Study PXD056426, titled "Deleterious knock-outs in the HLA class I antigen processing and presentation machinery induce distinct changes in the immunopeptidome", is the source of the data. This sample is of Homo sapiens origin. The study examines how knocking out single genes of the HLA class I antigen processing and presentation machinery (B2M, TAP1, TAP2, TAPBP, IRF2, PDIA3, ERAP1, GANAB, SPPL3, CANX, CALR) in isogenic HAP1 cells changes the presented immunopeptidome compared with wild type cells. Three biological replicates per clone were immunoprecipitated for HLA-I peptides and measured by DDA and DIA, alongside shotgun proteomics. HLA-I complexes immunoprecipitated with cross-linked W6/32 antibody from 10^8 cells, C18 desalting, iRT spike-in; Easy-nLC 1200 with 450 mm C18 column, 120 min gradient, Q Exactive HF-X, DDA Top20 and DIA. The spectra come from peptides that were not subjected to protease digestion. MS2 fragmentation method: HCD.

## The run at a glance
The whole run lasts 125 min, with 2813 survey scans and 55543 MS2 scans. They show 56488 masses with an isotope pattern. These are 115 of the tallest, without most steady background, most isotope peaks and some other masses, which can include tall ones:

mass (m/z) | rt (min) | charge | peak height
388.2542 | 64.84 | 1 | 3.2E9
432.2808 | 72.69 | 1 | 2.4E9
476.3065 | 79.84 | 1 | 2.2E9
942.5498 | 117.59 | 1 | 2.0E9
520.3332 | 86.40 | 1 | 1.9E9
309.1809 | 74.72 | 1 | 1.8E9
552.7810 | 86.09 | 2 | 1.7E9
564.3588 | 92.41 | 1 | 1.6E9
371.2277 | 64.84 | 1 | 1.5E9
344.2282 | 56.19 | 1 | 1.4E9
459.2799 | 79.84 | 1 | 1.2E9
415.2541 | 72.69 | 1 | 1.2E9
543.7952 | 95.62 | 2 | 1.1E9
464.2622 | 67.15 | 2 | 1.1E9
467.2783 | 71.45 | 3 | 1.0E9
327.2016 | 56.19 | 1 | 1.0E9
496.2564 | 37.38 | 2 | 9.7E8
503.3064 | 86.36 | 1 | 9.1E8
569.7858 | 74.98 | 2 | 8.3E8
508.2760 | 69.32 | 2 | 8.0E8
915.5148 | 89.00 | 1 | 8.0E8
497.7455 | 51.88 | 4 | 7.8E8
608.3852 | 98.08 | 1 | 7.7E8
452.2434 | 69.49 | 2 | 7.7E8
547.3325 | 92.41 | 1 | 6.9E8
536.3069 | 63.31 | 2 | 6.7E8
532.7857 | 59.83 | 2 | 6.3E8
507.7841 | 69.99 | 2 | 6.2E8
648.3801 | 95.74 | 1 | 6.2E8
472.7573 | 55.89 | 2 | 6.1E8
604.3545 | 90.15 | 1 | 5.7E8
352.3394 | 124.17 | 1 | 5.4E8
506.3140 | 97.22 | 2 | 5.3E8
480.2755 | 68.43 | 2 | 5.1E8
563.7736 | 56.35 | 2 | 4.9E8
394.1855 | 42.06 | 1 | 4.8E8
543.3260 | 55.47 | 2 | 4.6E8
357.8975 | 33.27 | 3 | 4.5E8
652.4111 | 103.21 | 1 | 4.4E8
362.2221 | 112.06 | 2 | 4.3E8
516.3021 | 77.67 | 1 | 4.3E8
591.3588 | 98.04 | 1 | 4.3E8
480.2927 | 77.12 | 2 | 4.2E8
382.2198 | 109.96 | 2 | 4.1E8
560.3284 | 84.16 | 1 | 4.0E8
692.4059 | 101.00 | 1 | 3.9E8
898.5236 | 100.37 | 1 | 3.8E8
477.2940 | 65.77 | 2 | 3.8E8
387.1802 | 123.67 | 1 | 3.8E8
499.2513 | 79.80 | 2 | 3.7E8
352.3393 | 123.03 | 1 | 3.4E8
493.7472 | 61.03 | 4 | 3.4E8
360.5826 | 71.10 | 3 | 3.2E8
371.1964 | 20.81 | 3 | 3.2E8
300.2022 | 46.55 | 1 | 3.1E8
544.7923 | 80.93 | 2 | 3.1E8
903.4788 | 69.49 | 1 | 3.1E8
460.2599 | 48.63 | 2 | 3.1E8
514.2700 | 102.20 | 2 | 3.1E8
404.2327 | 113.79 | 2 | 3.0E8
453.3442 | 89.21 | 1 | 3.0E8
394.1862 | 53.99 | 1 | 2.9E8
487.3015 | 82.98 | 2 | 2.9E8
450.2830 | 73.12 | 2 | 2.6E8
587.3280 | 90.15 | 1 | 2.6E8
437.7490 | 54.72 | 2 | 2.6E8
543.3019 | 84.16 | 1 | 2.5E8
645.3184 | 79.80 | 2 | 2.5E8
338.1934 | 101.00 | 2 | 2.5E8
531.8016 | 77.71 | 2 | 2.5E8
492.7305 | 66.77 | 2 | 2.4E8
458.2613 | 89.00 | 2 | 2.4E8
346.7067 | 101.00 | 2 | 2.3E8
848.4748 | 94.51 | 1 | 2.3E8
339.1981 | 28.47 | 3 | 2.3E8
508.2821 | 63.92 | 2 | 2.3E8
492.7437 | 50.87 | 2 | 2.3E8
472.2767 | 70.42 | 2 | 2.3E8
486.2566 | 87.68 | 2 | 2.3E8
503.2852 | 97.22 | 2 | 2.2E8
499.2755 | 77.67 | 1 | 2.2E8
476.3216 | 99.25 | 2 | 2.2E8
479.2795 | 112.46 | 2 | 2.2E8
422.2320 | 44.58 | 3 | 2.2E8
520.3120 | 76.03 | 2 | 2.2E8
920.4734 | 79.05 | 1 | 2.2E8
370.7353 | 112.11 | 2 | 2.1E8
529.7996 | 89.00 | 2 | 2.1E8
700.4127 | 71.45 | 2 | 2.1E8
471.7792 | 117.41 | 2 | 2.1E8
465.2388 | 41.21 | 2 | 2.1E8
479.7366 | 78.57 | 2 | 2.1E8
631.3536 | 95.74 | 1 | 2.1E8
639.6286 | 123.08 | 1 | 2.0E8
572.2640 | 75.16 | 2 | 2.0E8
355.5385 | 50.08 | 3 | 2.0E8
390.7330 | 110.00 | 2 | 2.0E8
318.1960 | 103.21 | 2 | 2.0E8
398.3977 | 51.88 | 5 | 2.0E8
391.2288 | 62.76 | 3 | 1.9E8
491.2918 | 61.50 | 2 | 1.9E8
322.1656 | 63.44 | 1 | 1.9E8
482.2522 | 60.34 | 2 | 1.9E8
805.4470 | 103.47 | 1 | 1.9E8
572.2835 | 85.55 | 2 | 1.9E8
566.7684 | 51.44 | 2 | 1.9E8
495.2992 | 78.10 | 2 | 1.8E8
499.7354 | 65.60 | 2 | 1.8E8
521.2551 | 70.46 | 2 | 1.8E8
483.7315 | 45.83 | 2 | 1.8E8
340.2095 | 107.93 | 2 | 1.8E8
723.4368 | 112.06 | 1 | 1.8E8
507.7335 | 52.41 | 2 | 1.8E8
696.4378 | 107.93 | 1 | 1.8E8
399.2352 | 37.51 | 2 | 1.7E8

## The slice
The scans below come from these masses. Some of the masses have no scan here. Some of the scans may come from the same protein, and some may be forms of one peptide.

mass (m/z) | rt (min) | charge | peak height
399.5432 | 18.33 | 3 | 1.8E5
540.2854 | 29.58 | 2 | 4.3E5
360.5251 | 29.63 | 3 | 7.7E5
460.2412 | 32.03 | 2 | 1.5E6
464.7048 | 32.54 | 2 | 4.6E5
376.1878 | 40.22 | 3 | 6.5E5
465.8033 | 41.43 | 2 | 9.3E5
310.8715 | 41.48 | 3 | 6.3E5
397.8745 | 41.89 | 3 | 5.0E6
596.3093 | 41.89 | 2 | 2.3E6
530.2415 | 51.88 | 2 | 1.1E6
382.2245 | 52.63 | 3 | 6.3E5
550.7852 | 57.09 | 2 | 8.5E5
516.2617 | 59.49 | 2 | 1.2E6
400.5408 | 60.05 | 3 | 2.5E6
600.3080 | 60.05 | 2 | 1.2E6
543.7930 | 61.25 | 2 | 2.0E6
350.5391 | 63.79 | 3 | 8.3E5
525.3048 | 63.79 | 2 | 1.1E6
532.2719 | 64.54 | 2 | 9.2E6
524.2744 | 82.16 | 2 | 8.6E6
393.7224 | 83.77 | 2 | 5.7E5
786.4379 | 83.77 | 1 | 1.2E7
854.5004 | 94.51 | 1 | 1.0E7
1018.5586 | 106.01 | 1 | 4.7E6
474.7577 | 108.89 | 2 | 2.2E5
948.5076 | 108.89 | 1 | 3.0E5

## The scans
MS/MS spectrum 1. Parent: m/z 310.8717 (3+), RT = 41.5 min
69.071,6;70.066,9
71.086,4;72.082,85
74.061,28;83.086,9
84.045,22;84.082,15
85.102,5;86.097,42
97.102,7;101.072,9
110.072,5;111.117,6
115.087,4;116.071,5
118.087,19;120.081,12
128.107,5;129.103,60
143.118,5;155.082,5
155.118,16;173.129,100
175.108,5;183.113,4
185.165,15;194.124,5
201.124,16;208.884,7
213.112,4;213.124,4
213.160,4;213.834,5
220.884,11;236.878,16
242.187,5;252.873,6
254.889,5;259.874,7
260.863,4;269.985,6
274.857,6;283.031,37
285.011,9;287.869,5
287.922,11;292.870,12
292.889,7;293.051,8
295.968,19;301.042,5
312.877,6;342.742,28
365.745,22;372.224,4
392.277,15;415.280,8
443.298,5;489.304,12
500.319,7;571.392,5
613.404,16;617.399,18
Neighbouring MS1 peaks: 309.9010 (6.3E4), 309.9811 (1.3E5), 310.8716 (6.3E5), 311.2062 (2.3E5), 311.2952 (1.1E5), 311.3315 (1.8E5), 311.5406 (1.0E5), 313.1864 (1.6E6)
Rank 1: TVLKKVSGV
Estimated probability: 0.99
Competing matches: none in contention
Identified fragments: 72.08 -> imm V, 74.06 -> a1, 84.08 -> imm K-NH3, 86.10 -> imm L/I, 118.09 -> y1, 173.13 -> a2, 175.11 -> y2, 183.11 -> b2-H2O, 185.17 -> internal-VL-CO, 201.12 -> b2, 213.16 -> internal-VL, 242.19 -> internal-LK, 365.75 -> y7^2, 372.22 -> internal-KVSG, 415.28 -> y8^2, 443.30 -> internal-KKVS, 489.30 -> y5, 617.40 -> y6

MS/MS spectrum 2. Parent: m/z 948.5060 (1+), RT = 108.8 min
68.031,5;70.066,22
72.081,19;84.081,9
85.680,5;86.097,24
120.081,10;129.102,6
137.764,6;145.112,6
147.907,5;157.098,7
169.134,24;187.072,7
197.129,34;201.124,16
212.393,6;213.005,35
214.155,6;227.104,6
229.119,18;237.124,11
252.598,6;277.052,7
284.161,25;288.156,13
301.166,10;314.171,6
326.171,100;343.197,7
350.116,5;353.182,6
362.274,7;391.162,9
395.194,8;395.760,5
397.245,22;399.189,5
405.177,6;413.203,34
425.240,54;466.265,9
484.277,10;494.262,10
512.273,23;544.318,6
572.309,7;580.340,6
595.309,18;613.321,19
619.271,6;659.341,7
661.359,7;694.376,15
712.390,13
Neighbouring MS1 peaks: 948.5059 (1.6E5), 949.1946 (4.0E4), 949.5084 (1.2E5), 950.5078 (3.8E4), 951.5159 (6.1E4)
Rank 1: SLSPVEVFA
Estimated probability: 0.99
Competing matches: none in contention
Identified fragments: 70.07 -> imm P, 72.08 -> imm V, 86.10 -> imm L/I, 120.08 -> imm F, 201.12 -> b2, 237.12 -> y2, 284.16 -> internal-SPV, 288.16 -> b3, 326.17 -> internal-PVE, 397.25 -> internal-LSPV, 413.20 -> internal-SPVE, 425.24 -> internal-PVEV, 466.27 -> b5-H2O, 484.28 -> b5, 572.31 -> internal-PVEVF, 595.31 -> b6-H2O, 613.32 -> b6, 661.36 -> y6, 694.38 -> b7-H2O, 712.39 -> b7

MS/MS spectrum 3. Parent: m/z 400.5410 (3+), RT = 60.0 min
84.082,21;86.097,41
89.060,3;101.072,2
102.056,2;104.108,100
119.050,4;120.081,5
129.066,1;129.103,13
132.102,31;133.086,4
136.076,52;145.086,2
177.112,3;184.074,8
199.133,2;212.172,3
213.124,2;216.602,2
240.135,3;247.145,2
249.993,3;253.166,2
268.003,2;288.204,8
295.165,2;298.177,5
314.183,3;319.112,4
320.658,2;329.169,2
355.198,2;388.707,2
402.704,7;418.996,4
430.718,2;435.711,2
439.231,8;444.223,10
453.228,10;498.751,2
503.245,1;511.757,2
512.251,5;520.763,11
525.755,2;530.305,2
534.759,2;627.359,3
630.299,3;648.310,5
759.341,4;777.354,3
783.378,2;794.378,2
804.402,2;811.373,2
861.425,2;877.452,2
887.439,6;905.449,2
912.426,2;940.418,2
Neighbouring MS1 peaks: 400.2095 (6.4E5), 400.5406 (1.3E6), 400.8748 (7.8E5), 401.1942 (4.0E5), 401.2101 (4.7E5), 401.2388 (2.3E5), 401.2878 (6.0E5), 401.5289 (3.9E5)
Rank 1: KEAGRDFTYL
Estimated probability: 0.90
Competing matches: none in contention
Identified fragments: 84.08 -> imm K-NH3, 86.10 -> imm L/I, 102.06 -> imm E, 120.08 -> imm F, 132.10 -> y1, 136.08 -> imm Y, 240.14 -> b2-H2O, 295.17 -> y2, 320.66 -> b6-NH3^2, 329.17 -> b6^2, 402.70 -> b7^2, 444.22 -> b8-H2O^2, 453.23 -> b8^2, 525.76 -> b9-H2O^2, 534.76 -> b9^2, 804.40 -> b7, 877.45 -> a8, 887.44 -> b8-H2O, 905.45 -> b8

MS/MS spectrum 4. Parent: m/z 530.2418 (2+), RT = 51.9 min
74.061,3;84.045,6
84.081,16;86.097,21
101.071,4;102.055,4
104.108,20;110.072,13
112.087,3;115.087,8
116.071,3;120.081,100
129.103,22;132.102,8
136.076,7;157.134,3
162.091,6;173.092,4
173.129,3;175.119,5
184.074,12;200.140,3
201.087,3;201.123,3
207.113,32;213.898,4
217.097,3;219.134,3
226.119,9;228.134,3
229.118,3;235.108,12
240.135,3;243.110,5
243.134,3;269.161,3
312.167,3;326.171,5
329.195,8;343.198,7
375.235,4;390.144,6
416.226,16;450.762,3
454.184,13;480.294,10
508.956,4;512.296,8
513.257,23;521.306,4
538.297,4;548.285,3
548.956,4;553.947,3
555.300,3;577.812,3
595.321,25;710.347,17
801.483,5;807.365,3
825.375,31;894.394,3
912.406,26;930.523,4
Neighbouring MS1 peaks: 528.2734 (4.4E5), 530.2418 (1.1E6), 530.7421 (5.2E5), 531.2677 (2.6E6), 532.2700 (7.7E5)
Rank 1: FSDDGYRTV
Estimated probability: 0.99
Competing matches: none in contention
Identified fragments: 74.06 -> imm T, 112.09 -> imm R-NH3, 120.08 -> imm F, 136.08 -> imm Y, 201.12 -> y2-H2O, 207.11 -> a2, 217.10 -> b2-H2O, 219.13 -> y2, 235.11 -> b2, 375.24 -> y3, 538.30 -> y4, 595.32 -> y5, 710.35 -> y6, 807.37 -> y7-H2O, 825.38 -> y7, 894.39 -> y8-H2O, 912.41 -> y8

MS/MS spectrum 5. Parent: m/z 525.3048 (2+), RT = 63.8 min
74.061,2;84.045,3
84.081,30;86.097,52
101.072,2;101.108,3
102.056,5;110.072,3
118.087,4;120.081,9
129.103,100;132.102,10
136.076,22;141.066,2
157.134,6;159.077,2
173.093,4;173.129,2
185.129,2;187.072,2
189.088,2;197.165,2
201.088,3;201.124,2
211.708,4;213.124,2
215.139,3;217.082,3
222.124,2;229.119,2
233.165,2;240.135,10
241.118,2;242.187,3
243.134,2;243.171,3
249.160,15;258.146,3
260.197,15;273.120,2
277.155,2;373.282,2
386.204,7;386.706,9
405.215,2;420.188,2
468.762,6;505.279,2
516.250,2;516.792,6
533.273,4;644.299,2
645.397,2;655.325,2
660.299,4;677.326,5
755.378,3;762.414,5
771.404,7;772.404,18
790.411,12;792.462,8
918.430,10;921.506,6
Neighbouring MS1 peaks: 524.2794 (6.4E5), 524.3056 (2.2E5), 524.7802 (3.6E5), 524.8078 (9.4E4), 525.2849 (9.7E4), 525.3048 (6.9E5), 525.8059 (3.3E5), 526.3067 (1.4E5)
Rank 1: KEFGTNIKL
Estimated probability: 0.99
Competing matches: none in contention
Identified fragments: 74.06 -> imm T, 84.05 -> imm E-H2O, 84.08 -> imm K-NH3, 86.10 -> imm L/I, 101.11 -> a1, 102.06 -> imm E, 120.08 -> imm F, 132.10 -> y1, 240.14 -> b2-H2O, 241.12 -> b2-NH3, 242.19 -> y2-H2O, 243.17 -> y2-NH3, 258.15 -> b2, 260.20 -> y2, 273.12 -> internal-GTN, 373.28 -> y3, 386.20 -> internal-GTNI, 386.71 -> b7-H2O^2, 405.22 -> b3, 420.19 -> internal-FGTN, 516.79 -> p-NH3^2, 645.40 -> y6, 660.30 -> b6-NH3, 677.33 -> b6, 762.41 -> a7, 772.40 -> b7-H2O, 790.41 -> b7, 792.46 -> y7, 921.51 -> y8

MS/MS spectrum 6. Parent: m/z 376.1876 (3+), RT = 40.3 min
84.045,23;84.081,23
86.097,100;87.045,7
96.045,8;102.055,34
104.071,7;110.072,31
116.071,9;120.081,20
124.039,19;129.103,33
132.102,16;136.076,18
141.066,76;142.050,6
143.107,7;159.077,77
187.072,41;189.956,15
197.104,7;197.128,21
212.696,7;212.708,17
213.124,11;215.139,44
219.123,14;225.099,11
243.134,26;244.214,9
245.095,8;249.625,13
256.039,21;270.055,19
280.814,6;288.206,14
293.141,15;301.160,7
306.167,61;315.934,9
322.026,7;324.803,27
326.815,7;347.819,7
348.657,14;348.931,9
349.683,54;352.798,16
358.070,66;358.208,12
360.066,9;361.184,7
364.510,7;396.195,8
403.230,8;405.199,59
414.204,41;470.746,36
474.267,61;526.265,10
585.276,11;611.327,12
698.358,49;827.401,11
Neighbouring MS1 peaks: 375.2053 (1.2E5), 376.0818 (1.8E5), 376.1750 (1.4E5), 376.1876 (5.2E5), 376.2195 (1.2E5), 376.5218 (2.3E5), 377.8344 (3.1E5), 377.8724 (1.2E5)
Rank 1: GELESHADRL
Estimated probability: 0.99
Competing matches: none in contention
Identified fragments: 84.05 -> imm E-H2O, 86.10 -> imm L/I, 102.06 -> imm E, 110.07 -> imm H, 132.10 -> y1, 159.08 -> a2, 187.07 -> b2, 197.10 -> internal-SH-CO, 215.14 -> internal-EL-CO, 225.10 -> internal-SH, 243.13 -> internal-EL, 288.21 -> y2, 306.17 -> y5^2, 349.68 -> y6^2, 403.23 -> y3, 405.20 -> y7-H2O^2, 414.20 -> y7^2, 470.75 -> y8^2, 474.27 -> y4, 526.27 -> y9-H2O^2, 611.33 -> y5, 698.36 -> y6, 827.40 -> y7

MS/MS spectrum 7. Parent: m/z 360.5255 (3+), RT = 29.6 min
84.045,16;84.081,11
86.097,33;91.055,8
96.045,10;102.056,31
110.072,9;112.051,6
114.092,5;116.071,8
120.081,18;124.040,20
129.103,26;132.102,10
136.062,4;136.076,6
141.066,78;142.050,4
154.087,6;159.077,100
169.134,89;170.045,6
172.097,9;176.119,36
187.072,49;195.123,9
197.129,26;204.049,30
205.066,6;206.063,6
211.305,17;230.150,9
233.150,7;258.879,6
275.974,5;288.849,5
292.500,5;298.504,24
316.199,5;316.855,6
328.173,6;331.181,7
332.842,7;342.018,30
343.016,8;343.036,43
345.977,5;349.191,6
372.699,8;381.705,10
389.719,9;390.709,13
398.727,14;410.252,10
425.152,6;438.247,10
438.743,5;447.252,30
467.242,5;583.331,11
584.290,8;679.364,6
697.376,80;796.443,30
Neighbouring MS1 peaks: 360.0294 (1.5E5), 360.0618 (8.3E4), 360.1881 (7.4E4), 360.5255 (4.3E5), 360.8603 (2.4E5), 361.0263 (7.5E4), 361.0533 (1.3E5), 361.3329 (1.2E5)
Rank 1: GEPVNGRHTL
Estimated probability: 0.99
Competing matches: none in contention
Identified fragments: 84.05 -> imm E-H2O, 86.10 -> imm L/I, 102.06 -> imm E, 110.07 -> imm H, 114.09 -> y1-H2O, 132.10 -> y1, 159.08 -> a2, 187.07 -> b2, 233.15 -> y2, 298.50 -> y8^3, 328.17 -> internal-NGR, 349.19 -> y6^2, 389.72 -> y7-H2O^2, 398.73 -> y7^2, 438.25 -> y8-H2O^2, 438.74 -> y8-NH3^2, 447.25 -> y8^2, 583.33 -> y5, 679.36 -> y6-H2O, 697.38 -> y6, 796.44 -> y7

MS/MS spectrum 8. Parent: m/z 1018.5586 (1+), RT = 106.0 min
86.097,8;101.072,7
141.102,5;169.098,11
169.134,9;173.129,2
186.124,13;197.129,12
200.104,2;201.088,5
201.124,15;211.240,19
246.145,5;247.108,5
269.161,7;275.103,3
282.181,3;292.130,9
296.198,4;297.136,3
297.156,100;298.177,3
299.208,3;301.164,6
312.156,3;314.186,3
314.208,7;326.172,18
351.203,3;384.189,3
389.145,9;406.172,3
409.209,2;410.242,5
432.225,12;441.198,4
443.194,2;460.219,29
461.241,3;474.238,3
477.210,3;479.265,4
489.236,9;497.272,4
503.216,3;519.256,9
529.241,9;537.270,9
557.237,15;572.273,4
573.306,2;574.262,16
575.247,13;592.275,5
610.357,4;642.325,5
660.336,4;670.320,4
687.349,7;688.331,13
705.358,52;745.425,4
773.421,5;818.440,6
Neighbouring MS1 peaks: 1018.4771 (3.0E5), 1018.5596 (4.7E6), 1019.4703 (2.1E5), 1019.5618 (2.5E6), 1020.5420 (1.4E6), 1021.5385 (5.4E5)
Rank 1: SLLPAQYNL
Estimated probability: 0.99
Competing matches: none in contention
Identified fragments: 86.10 -> imm L/I, 101.07 -> imm Q, 173.13 -> a2, 201.12 -> b2, 246.15 -> y2, 282.18 -> internal-LPA, 297.16 -> internal-PAQ, 314.21 -> b3, 406.17 -> internal-QYN, 409.21 -> y3, 410.24 -> internal-LPAQ, 460.22 -> internal-PAQY, 477.21 -> internal-AQYN, 519.26 -> y4-H2O, 537.27 -> y4, 574.26 -> internal-PAQYN, 610.36 -> b6, 688.33 -> y6-NH3, 705.36 -> y6, 745.43 -> a7, 773.42 -> b7, 818.44 -> y7

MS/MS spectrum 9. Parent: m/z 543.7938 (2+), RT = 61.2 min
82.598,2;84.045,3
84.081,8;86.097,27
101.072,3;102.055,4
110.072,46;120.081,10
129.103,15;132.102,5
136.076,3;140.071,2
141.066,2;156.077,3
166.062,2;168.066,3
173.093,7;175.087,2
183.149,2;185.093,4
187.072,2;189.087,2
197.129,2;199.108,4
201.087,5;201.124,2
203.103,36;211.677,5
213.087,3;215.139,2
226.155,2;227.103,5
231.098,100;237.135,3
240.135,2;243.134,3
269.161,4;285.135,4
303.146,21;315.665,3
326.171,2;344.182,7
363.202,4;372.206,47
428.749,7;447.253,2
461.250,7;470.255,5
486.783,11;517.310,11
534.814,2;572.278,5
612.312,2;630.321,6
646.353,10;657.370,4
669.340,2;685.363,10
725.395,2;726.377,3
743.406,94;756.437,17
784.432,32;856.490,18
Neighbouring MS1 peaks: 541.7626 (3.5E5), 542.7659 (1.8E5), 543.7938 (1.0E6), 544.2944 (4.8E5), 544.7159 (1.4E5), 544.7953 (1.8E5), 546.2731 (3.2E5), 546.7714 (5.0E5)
Rank 1: TELPETQRL
Estimated probability: 0.99
Competing matches: none in contention
Identified fragments: 84.05 -> imm E-H2O, 86.10 -> imm L/I, 101.07 -> imm Q, 102.06 -> imm E, 132.10 -> y1, 199.11 -> internal-PE-CO, 203.10 -> a2, 213.09 -> b2-H2O, 215.14 -> internal-EL-CO, 227.10 -> internal-PE, 231.10 -> b2, 243.13 -> internal-EL, 326.17 -> b3-H2O, 344.18 -> b3, 363.20 -> y6-H2O^2, 372.21 -> y6^2, 428.75 -> y7^2, 517.31 -> y4, 612.31 -> internal-PETQR, 646.35 -> y5, 725.40 -> y6-H2O, 726.38 -> y6-NH3, 743.41 -> y6, 856.49 -> y7

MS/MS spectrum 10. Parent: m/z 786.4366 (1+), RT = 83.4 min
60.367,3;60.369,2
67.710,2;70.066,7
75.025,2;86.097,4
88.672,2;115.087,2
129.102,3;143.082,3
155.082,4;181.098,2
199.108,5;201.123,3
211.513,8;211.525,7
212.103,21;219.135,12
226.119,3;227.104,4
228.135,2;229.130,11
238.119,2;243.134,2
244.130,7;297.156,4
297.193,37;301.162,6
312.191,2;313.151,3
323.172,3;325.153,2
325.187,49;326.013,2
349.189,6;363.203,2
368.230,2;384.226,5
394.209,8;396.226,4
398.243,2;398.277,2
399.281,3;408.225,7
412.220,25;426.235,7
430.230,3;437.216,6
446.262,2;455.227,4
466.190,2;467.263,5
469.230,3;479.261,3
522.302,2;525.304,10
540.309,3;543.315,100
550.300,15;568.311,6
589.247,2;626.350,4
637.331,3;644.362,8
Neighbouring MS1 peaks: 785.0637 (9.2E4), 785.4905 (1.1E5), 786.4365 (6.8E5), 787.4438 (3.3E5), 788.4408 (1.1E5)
Rank 1: AATPGGLSL
Estimated probability: 0.99
Competing matches: none in contention
Identified fragments: 70.07 -> imm P, 86.10 -> imm L/I, 115.09 -> a2, 143.08 -> b2, 155.08 -> internal-PG, 181.10 -> internal-TP-H2O, 199.11 -> internal-TP, 201.12 -> y2-H2O, 212.10 -> internal-PGG, 219.14 -> y2, 228.14 -> internal-GGL, 244.13 -> b3, 313.15 -> internal-TPGG, 323.17 -> b4-H2O, 325.19 -> internal-PGGL, 412.22 -> internal-PGGLS, 437.22 -> b6-H2O, 446.26 -> y5, 455.23 -> b6, 525.30 -> y6-H2O, 543.32 -> y6, 550.30 -> b7-H2O, 568.31 -> b7, 626.35 -> y7-H2O, 637.33 -> b8-H2O, 644.36 -> y7

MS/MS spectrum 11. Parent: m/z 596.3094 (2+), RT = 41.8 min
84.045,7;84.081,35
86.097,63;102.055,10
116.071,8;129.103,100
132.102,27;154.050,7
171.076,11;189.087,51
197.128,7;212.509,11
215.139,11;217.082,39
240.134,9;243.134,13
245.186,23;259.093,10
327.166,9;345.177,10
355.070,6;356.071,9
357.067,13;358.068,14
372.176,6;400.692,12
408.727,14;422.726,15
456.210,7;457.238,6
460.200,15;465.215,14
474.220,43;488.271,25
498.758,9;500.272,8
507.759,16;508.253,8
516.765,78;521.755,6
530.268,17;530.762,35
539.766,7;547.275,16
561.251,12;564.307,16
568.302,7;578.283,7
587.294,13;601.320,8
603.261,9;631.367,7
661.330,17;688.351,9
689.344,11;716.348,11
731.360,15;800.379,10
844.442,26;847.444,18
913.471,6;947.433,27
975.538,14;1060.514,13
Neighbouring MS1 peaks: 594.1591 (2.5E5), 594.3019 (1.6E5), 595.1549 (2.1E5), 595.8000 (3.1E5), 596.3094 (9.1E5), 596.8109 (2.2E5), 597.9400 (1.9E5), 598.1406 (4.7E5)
Rank 1: SEKDTKEEIL
Estimated probability: 0.99
Competing matches: none in contention
Identified fragments: 84.05 -> imm E-H2O, 84.08 -> imm K-NH3, 86.10 -> imm L/I, 102.06 -> imm E, 132.10 -> y1, 189.09 -> a2, 215.14 -> internal-EI-CO, 217.08 -> b2, 243.13 -> internal-EI, 245.19 -> y2, 259.09 -> internal-EE, 327.17 -> b3-H2O, 345.18 -> b3, 372.18 -> internal-EEI, 400.69 -> b7-H2O^2, 460.20 -> b4, 465.22 -> b8-H2O^2, 474.22 -> b8^2, 488.27 -> y8^2, 500.27 -> internal-KEEI, 521.76 -> b9-H2O^2, 530.76 -> b9^2, 561.25 -> b5, 631.37 -> y5, 689.34 -> b6, 800.38 -> b7-H2O, 847.44 -> y7, 947.43 -> b8, 975.54 -> y8, 1060.51 -> b9

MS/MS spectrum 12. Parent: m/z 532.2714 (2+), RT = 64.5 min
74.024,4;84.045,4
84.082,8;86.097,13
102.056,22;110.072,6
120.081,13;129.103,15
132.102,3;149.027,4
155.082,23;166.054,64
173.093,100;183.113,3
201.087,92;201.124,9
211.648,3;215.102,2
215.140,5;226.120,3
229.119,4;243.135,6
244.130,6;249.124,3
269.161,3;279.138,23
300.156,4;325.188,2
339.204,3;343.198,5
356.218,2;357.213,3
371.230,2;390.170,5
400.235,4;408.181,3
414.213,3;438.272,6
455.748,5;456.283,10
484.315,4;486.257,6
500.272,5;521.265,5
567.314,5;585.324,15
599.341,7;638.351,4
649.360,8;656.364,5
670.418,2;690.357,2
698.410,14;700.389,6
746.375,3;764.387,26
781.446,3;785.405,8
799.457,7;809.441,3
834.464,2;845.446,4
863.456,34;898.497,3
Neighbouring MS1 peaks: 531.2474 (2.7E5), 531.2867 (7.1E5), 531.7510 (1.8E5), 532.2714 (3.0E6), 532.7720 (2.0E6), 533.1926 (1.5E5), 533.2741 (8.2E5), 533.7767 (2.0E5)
Rank 1: AEVDKLELM(+15.99)
Estimated probability: 0.99
Competing matches: none in contention
Identified fragments: 84.05 -> imm E-H2O, 84.08 -> imm K-NH3, 86.10 -> imm L/I, 102.06 -> imm E, 166.05 -> y1, 173.09 -> a2, 201.09 -> b2, 201.12 -> internal-EV-CO, 215.10 -> internal-VD, 215.14 -> y2-CH4SO, 229.12 -> internal-EV, 243.14 -> internal-LE, 244.13 -> internal-DK, 279.14 -> y2, 300.16 -> b3, 343.20 -> internal-VDK, 356.22 -> internal-LEL, 357.21 -> internal-DKL, 371.23 -> internal-KLE, 390.17 -> y3-H2O, 408.18 -> y3, 456.28 -> internal-VDKL, 484.32 -> internal-KLEL, 486.26 -> internal-DKLE, 500.27 -> p-CH4SO^2, 521.27 -> y4, 638.35 -> b6-H2O, 649.36 -> y5, 656.36 -> b6, 700.39 -> y6-CH4SO, 746.38 -> y6-H2O, 764.39 -> y6, 785.41 -> b7, 799.46 -> y7-CH4SO, 845.45 -> y7-H2O, 863.46 -> y7, 898.50 -> b8

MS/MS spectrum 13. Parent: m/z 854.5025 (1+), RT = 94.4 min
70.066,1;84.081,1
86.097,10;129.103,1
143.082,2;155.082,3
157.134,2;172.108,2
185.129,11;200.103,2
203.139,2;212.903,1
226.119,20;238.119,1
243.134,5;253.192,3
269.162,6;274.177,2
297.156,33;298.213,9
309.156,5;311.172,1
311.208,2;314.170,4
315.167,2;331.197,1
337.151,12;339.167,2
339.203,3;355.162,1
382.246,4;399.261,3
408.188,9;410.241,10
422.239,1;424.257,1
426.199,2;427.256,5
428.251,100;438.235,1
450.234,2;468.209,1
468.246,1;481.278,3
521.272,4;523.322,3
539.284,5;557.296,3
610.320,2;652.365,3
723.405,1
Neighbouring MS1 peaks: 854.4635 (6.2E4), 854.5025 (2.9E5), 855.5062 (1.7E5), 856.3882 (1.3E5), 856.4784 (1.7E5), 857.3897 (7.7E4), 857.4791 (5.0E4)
Rank 1: IAIEPGAAL
Estimated probability: 0.50
Competing matches: LLAEPQIA [0.45]
The evidence is split between these peptides.
Identified fragments under the best match: 70.07 -> imm P, 86.10 -> imm L/I, 143.08 -> internal-AA, 155.08 -> internal-PG, 157.13 -> a2, 185.13 -> b2, 200.10 -> internal-GAA, 203.14 -> y2, 226.12 -> internal-PGA, 243.13 -> internal-IE, 274.18 -> y3, 297.16 -> internal-PGAA, 298.21 -> b3, 314.17 -> internal-AIE, 331.20 -> y4, 355.16 -> internal-EPGA, 399.26 -> a4, 427.26 -> b4, 428.25 -> y5, 539.28 -> y6-H2O, 557.30 -> y6, 652.37 -> b7, 723.41 -> b8

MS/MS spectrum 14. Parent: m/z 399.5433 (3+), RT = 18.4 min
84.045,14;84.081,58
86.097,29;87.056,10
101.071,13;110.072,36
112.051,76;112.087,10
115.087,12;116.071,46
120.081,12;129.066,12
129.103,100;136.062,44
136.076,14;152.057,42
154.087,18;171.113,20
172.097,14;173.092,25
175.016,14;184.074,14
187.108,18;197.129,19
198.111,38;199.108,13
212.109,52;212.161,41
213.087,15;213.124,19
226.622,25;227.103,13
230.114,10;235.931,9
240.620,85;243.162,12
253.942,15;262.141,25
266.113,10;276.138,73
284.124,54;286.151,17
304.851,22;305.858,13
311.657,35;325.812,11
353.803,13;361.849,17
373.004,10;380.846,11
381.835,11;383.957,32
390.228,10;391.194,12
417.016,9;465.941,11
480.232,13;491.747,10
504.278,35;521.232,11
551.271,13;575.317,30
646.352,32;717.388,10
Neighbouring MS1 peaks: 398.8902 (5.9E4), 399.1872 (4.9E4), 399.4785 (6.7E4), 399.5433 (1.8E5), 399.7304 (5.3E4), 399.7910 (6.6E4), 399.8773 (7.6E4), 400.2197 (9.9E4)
Rank 1: REHGAAASERL
Estimated probability: 0.99
Competing matches: none in contention
Identified fragments: 84.05 -> imm E-H2O, 86.10 -> imm L/I, 110.07 -> imm H, 112.09 -> imm R-NH3, 212.11 -> b3^2, 230.11 -> internal-AAS, 240.62 -> b4^2, 276.14 -> b5^2, 286.15 -> b2, 311.66 -> b6^2, 480.23 -> b4, 504.28 -> y4, 551.27 -> b5, 575.32 -> y5, 646.35 -> y6, 717.39 -> y7

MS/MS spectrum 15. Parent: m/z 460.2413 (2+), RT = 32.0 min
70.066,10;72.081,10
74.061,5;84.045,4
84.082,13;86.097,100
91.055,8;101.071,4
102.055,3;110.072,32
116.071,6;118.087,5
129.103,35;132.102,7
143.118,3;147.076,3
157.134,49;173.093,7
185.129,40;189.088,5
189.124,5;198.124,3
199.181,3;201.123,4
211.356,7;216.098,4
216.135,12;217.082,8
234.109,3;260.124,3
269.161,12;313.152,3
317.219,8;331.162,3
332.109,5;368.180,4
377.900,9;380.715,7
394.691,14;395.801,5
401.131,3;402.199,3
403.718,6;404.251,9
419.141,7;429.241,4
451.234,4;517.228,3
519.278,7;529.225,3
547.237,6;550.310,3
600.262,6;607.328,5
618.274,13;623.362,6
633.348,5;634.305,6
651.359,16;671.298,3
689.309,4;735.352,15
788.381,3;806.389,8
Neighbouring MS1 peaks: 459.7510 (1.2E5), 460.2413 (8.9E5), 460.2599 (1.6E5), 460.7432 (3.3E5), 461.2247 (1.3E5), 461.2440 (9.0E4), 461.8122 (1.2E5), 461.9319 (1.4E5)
Rank 1: IATDDSKAV
Estimated probability: 0.99
Competing matches: none in contention
Identified fragments: 72.08 -> imm V, 74.06 -> imm T, 84.08 -> imm K-NH3, 86.10 -> imm L/I, 118.09 -> y1, 157.13 -> a2, 173.09 -> internal-AT, 185.13 -> b2, 189.09 -> internal-TD-CO, 189.12 -> y2, 198.12 -> internal-SK-H2O, 216.14 -> internal-SK, 217.08 -> internal-TD, 313.15 -> internal-DSK-H2O, 317.22 -> y3, 331.16 -> internal-DSK, 332.11 -> internal-TDD, 368.18 -> y7^2, 394.69 -> y8-H2O^2, 402.20 -> internal-DSKA, 404.25 -> y4, 419.14 -> internal-TDDS, 451.23 -> p-H2O^2, 519.28 -> y5, 634.31 -> y6, 735.35 -> y7, 788.38 -> y8-H2O, 806.39 -> y8

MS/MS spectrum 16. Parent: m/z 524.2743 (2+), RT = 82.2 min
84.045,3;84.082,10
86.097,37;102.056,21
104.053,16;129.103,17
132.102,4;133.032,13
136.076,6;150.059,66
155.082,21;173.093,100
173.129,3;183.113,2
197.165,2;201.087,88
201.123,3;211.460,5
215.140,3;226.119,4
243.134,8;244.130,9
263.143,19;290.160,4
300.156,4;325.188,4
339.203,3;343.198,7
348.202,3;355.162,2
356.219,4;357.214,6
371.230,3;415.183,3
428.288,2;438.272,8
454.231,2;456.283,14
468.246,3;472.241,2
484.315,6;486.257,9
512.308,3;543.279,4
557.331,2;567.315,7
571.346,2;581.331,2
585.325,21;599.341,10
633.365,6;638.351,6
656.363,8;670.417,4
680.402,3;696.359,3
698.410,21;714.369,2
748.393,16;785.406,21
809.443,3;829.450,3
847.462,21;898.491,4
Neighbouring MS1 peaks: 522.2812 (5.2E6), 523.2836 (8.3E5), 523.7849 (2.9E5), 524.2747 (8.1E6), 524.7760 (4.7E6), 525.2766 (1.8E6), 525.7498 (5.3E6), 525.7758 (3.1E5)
Compared with scan 12, this peptide measures about 15.99 Da lighter. Recurring here: that scan's b2, b3, b6, b7 and b8. Moved by the same mass: scan 12's y1 to 150.06, y2 to 263.14, y5 to 633.37, y6 to 748.39, y7 to 847.46.
Rank 1: AEVDKLELM
Estimated probability: 0.99
Competing matches: none in contention
Identified fragments: 84.05 -> imm E-H2O, 84.08 -> imm K-NH3, 86.10 -> imm L/I, 102.06 -> imm E, 104.05 -> imm M, 150.06 -> y1, 173.09 -> a2, 201.09 -> b2, 215.14 -> internal-LE-CO, 243.13 -> internal-LE, 244.13 -> internal-DK, 263.14 -> y2, 300.16 -> b3, 343.20 -> internal-VDK, 356.22 -> internal-LEL, 357.21 -> internal-DKL, 371.23 -> internal-KLE, 415.18 -> b4, 456.28 -> internal-VDKL, 472.24 -> internal-EVDK, 484.32 -> internal-KLEL, 486.26 -> internal-DKLE, 543.28 -> b5, 633.37 -> y5, 638.35 -> b6-H2O, 656.36 -> b6, 748.39 -> y6, 785.41 -> b7, 829.45 -> y7-H2O, 847.46 -> y7, 898.49 -> b8

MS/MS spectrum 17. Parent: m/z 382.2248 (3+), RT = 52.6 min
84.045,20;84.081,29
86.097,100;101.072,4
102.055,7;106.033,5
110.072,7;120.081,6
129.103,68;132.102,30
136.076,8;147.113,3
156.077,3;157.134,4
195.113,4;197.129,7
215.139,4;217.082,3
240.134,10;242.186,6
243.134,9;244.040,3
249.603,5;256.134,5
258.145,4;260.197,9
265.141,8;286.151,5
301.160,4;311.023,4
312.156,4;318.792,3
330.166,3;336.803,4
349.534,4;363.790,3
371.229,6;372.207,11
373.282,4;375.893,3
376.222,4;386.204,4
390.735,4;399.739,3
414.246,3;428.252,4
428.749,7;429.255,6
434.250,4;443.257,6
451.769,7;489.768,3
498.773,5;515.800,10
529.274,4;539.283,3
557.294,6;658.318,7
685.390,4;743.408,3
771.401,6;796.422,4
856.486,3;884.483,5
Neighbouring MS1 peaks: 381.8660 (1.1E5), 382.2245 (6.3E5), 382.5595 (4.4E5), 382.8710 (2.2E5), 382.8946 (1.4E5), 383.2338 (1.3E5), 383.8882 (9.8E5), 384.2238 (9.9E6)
Rank 1: KELGEKISQL
Estimated probability: 0.99
Competing matches: none in contention
Identified fragments: 84.05 -> imm E-H2O, 84.08 -> imm K-NH3, 86.10 -> imm L/I, 101.07 -> imm Q, 102.06 -> imm E, 132.10 -> y1, 240.13 -> b2-H2O, 243.13 -> y2-NH3, 258.15 -> b2, 330.17 -> y3-NH3, 371.23 -> b3, 376.22 -> p-H2O^3, 390.74 -> b7-H2O^2, 399.74 -> b7^2, 428.25 -> b4, 434.25 -> b8-H2O^2, 443.26 -> b8^2, 498.77 -> b9-NH3^2, 539.28 -> b5-H2O, 557.29 -> b5, 685.39 -> b6

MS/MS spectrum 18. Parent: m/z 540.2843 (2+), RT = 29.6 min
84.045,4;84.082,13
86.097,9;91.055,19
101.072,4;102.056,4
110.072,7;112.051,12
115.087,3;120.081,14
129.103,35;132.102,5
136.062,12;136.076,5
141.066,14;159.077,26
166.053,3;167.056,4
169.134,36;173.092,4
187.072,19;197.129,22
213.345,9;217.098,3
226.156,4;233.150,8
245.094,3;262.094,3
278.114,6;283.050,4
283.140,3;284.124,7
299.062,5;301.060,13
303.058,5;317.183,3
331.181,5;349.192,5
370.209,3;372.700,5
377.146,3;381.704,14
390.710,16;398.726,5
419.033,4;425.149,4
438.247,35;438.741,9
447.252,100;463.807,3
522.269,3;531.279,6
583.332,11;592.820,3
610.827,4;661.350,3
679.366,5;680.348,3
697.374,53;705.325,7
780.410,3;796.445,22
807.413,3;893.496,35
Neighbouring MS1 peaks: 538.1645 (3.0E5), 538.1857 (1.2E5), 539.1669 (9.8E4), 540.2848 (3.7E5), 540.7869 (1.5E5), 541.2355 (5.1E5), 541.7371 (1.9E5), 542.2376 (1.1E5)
The same neutral mass as scan 7, in a different charge state and at about the same time. The peaks in common include scan 7's y1, y2, y5, y6, y6^2, y7, y7^2 and y8^2.
Rank 1: GEPVNGRHTL
Estimated probability: 0.99
Competing matches: none in contention
Identified fragments: 84.05 -> imm E-H2O, 86.10 -> imm L/I, 102.06 -> imm E, 110.07 -> imm H, 132.10 -> y1, 159.08 -> a2, 169.13 -> internal-PV-CO, 187.07 -> b2, 197.13 -> internal-PV, 233.15 -> y2, 284.12 -> b3, 349.19 -> y6^2, 370.21 -> y3, 398.73 -> y7^2, 438.25 -> y8-H2O^2, 438.74 -> y8-NH3^2, 447.25 -> y8^2, 531.28 -> p-H2O^2, 583.33 -> y5, 661.35 -> internal-PVNGRH, 679.37 -> y6-H2O, 680.35 -> y6-NH3, 697.37 -> y6, 796.45 -> y7, 893.50 -> y8

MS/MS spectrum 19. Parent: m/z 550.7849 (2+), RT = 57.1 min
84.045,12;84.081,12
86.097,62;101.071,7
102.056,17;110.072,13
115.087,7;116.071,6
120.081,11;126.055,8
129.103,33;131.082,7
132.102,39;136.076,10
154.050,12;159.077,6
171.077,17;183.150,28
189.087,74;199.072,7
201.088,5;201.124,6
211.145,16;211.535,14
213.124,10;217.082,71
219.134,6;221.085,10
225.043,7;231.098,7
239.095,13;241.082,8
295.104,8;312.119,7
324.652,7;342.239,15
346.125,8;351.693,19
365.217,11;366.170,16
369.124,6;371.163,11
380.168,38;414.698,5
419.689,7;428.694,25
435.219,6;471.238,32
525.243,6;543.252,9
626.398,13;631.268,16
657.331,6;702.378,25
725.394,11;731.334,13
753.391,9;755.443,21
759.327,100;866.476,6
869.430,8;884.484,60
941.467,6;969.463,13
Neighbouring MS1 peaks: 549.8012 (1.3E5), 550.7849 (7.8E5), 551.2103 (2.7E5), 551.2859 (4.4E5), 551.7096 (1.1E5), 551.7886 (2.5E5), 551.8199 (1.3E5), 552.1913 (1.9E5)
Rank 1: SEEERQPLL
Estimated probability: 0.99
Competing matches: none in contention
Identified fragments: 84.05 -> imm E-H2O, 86.10 -> imm L/I, 101.07 -> imm Q, 102.06 -> imm E, 132.10 -> y1, 183.15 -> internal-PL-CO, 189.09 -> a2, 199.07 -> b2-H2O, 211.15 -> internal-PL, 217.08 -> b2, 342.24 -> y3, 346.13 -> b3, 371.16 -> b6-H2O^2, 380.17 -> b6^2, 419.69 -> b7-H2O^2, 428.69 -> b7^2, 543.25 -> internal-EERQ, 626.40 -> y5, 631.27 -> b5, 731.33 -> a6, 755.44 -> y6, 759.33 -> b6, 866.48 -> y7-H2O, 884.48 -> y7, 941.47 -> a8, 969.46 -> b8

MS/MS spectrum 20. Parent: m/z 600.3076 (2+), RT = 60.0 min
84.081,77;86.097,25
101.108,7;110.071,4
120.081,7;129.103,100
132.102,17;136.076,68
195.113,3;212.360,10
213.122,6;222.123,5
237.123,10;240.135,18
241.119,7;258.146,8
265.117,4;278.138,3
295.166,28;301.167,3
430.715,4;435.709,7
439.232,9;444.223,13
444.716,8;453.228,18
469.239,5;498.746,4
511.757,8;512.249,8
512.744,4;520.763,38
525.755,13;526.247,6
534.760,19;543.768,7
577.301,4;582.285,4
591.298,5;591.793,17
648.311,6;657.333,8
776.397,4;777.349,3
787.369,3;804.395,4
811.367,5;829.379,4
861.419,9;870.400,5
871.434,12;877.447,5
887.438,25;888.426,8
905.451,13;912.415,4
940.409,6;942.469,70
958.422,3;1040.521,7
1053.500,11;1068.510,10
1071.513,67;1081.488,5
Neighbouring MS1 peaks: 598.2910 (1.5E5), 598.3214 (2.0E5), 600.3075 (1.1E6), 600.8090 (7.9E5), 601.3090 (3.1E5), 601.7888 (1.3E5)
The same neutral mass as scan 3, in a different charge state and at about the same time. Shared peaks include that scan's b7, b8, b8^2, b9^2, y1 and y2.
Rank 1: KEAGRDFTYL
Estimated probability: 0.99
Competing matches: none in contention
Identified fragments: 84.08 -> imm K-NH3, 86.10 -> imm L/I, 101.11 -> a1, 120.08 -> imm F, 132.10 -> y1, 136.08 -> imm Y, 237.12 -> internal-TY-CO, 240.14 -> b2-H2O, 241.12 -> b2-NH3, 258.15 -> b2, 265.12 -> internal-TY, 295.17 -> y2, 444.22 -> b8-H2O^2, 444.72 -> b8-NH3^2, 453.23 -> b8^2, 525.76 -> b9-H2O^2, 526.25 -> b9-NH3^2, 534.76 -> b9^2, 591.30 -> p-H2O^2, 591.79 -> p-NH3^2, 657.33 -> b6, 787.37 -> b7-NH3, 804.40 -> b7, 871.43 -> y7, 887.44 -> b8-H2O, 888.43 -> b8-NH3, 905.45 -> b8, 942.47 -> y8, 1040.52 -> a9, 1053.50 -> y9-H2O, 1068.51 -> b9, 1071.51 -> y9

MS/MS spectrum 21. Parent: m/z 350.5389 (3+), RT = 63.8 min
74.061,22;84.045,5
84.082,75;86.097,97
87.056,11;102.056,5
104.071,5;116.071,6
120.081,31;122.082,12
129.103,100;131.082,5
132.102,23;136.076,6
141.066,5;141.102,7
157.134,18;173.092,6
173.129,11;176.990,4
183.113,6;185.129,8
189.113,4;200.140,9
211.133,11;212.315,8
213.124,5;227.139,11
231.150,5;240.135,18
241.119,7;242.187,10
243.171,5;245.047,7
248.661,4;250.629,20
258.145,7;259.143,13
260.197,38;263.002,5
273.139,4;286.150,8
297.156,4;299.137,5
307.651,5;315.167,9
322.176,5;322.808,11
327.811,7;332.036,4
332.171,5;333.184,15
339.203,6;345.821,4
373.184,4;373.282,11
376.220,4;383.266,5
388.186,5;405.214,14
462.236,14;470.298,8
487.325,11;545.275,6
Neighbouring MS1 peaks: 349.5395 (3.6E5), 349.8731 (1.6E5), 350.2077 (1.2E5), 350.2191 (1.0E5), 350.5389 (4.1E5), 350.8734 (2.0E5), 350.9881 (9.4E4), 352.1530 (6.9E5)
The same neutral mass as scan 5, in a different charge state and at about the same time. Shared peaks include scan 5's b2, b3, y1, y2 and y3.
Rank 1: KEFGTNIKL
Estimated probability: 0.99
Competing matches: none in contention
Identified fragments: 74.06 -> imm T, 84.05 -> imm E-H2O, 84.08 -> imm K-NH3, 86.10 -> imm L/I, 87.06 -> imm N, 102.06 -> imm E, 120.08 -> imm F, 132.10 -> y1, 240.14 -> b2-H2O, 241.12 -> b2-NH3, 242.19 -> y2-H2O, 243.17 -> y2-NH3, 258.15 -> b2, 260.20 -> y2, 273.14 -> b5-H2O^2, 373.28 -> y3, 388.19 -> b3-NH3, 405.21 -> b3, 462.24 -> b4, 470.30 -> y4-NH3, 487.33 -> y4, 545.28 -> b5-H2O

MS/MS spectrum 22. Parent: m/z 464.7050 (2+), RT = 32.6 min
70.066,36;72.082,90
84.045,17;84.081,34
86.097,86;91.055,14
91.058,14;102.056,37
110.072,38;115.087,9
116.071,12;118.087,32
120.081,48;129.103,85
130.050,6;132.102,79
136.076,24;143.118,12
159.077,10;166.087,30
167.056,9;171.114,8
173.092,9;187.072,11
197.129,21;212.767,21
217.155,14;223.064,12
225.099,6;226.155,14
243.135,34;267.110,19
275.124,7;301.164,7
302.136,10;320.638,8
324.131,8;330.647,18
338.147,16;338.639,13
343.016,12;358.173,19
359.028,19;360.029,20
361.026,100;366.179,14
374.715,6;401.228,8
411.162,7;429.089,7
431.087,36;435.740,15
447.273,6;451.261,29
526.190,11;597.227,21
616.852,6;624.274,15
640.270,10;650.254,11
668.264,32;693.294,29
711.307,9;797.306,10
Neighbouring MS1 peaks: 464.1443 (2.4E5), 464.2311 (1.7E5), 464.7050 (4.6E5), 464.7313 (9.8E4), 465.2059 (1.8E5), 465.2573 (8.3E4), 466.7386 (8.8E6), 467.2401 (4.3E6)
Rank 1: GEHSDAAEL
Estimated probability: 0.98
Competing matches: none in contention
Identified fragments: 84.05 -> imm E-H2O, 86.10 -> imm L/I, 102.06 -> imm E, 110.07 -> imm H, 132.10 -> y1, 159.08 -> a2, 187.07 -> b2, 243.14 -> y2-H2O, 324.13 -> b3, 411.16 -> b4, 526.19 -> b5, 597.23 -> b6, 640.27 -> a7, 650.25 -> b7-H2O, 668.26 -> b7, 797.31 -> b8

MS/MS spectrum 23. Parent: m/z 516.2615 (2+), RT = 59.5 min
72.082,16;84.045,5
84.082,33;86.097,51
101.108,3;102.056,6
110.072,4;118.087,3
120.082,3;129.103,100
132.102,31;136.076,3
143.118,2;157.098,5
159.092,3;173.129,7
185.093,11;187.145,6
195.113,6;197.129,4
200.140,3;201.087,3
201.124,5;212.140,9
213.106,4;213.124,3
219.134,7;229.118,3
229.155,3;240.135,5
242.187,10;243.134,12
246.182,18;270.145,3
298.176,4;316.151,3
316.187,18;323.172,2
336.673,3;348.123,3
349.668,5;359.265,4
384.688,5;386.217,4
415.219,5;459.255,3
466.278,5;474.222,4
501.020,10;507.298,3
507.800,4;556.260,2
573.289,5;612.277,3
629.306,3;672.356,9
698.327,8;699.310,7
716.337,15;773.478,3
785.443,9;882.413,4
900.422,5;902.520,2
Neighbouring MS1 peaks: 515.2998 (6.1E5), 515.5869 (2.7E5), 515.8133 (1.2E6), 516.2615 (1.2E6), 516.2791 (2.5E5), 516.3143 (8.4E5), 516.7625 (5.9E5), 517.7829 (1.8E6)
Rank 1: KAWENSPSL
Estimated probability: 0.99
Competing matches: none in contention
Identified fragments: 84.05 -> imm E-H2O, 84.08 -> imm K-NH3, 86.10 -> imm L/I, 101.11 -> a1, 102.06 -> imm E, 132.10 -> y1, 159.09 -> imm W, 200.14 -> b2, 201.12 -> y2-H2O, 219.13 -> y2, 298.18 -> y3-H2O, 316.19 -> y3, 349.67 -> b6-H2O^2, 386.22 -> b3, 612.28 -> b5-NH3, 629.31 -> b5, 698.33 -> b6-H2O, 699.31 -> b6-NH3, 716.34 -> b6, 882.41 -> b8-H2O, 900.42 -> b8
Further peaks fit a co-eluting peptide: KETDVVLKV (2+), giving 118.09 -> y1, 246.18 -> y2, 359.27 -> y3, 474.22 -> b4, 573.29 -> b5, 672.36 -> b6, 773.48 -> y7, 785.44 -> b7, 902.52 -> y8

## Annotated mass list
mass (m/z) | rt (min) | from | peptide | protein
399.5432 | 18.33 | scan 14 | REHGAAASERL | RBM27
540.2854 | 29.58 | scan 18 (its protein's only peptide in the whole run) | GEPVNGRHTL | ECE1 (rests on one peptide)
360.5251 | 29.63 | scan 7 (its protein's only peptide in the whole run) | GEPVNGRHTL | ECE1 (rests on one peptide)
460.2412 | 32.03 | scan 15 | IATDDSKAV | ODC1
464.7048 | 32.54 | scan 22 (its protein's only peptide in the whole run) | GEHSDAAEL | HOOK3 (rests on one peptide)
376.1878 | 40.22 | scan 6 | GELESHADRL | CEP68
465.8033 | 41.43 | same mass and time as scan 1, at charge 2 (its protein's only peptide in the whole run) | TVLKKVSGV | WDR4 (rests on one peptide)
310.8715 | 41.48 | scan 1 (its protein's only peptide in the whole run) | TVLKKVSGV | WDR4 (rests on one peptide)
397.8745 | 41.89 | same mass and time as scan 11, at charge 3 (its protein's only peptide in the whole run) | SEKDTKEEIL | CETN1 (or a close relative) (rests on one peptide)
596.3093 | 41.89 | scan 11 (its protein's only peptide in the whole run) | SEKDTKEEIL | CETN1 (or a close relative) (rests on one peptide)
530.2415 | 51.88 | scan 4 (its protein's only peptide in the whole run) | FSDDGYRTV | FZD7 (rests on one peptide)
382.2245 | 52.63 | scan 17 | KELGEKISQL | RBM27
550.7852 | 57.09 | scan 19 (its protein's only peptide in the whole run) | SEEERQPLL | SLC49A4 (rests on one peptide)
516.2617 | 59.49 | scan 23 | KAWENSPSL | PRRC2B
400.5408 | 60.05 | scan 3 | KEAGRDFTYL | TIMM21
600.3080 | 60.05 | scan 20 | KEAGRDFTYL | TIMM21
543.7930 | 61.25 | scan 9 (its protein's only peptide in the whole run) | TELPETQRL | KIAA0753 (rests on one peptide)
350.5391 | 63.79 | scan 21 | KEFGTNIKL | HSP90B1 (or a close relative)
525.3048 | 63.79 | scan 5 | KEFGTNIKL | HSP90B1 (or a close relative)
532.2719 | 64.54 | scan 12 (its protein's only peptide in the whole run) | AEVDKLELM(+15.99) | SKA2 (rests on one peptide)
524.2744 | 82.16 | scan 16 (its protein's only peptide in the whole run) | AEVDKLELM | SKA2 (rests on one peptide)
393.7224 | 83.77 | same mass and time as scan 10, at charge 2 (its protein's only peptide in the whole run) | AATPGGLSL | EN1 (rests on one peptide)
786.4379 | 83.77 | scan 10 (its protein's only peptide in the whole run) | AATPGGLSL | EN1 (rests on one peptide)
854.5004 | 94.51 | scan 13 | IAIEPGAAL (only a guess) | ZNF609, if the peptide is right
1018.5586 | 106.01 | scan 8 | SLLPAQYNL | ZNF609
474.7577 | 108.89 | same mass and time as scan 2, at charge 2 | SLSPVEVFA | DSN1
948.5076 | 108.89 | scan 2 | SLSPVEVFA | DSN1

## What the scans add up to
- Scans 14 and 17: 2 peptides of RNA-binding protein 27 (RBM27, Q9P2N5). These scans cover residues 433-443 and 867-876 of its 1060 residues.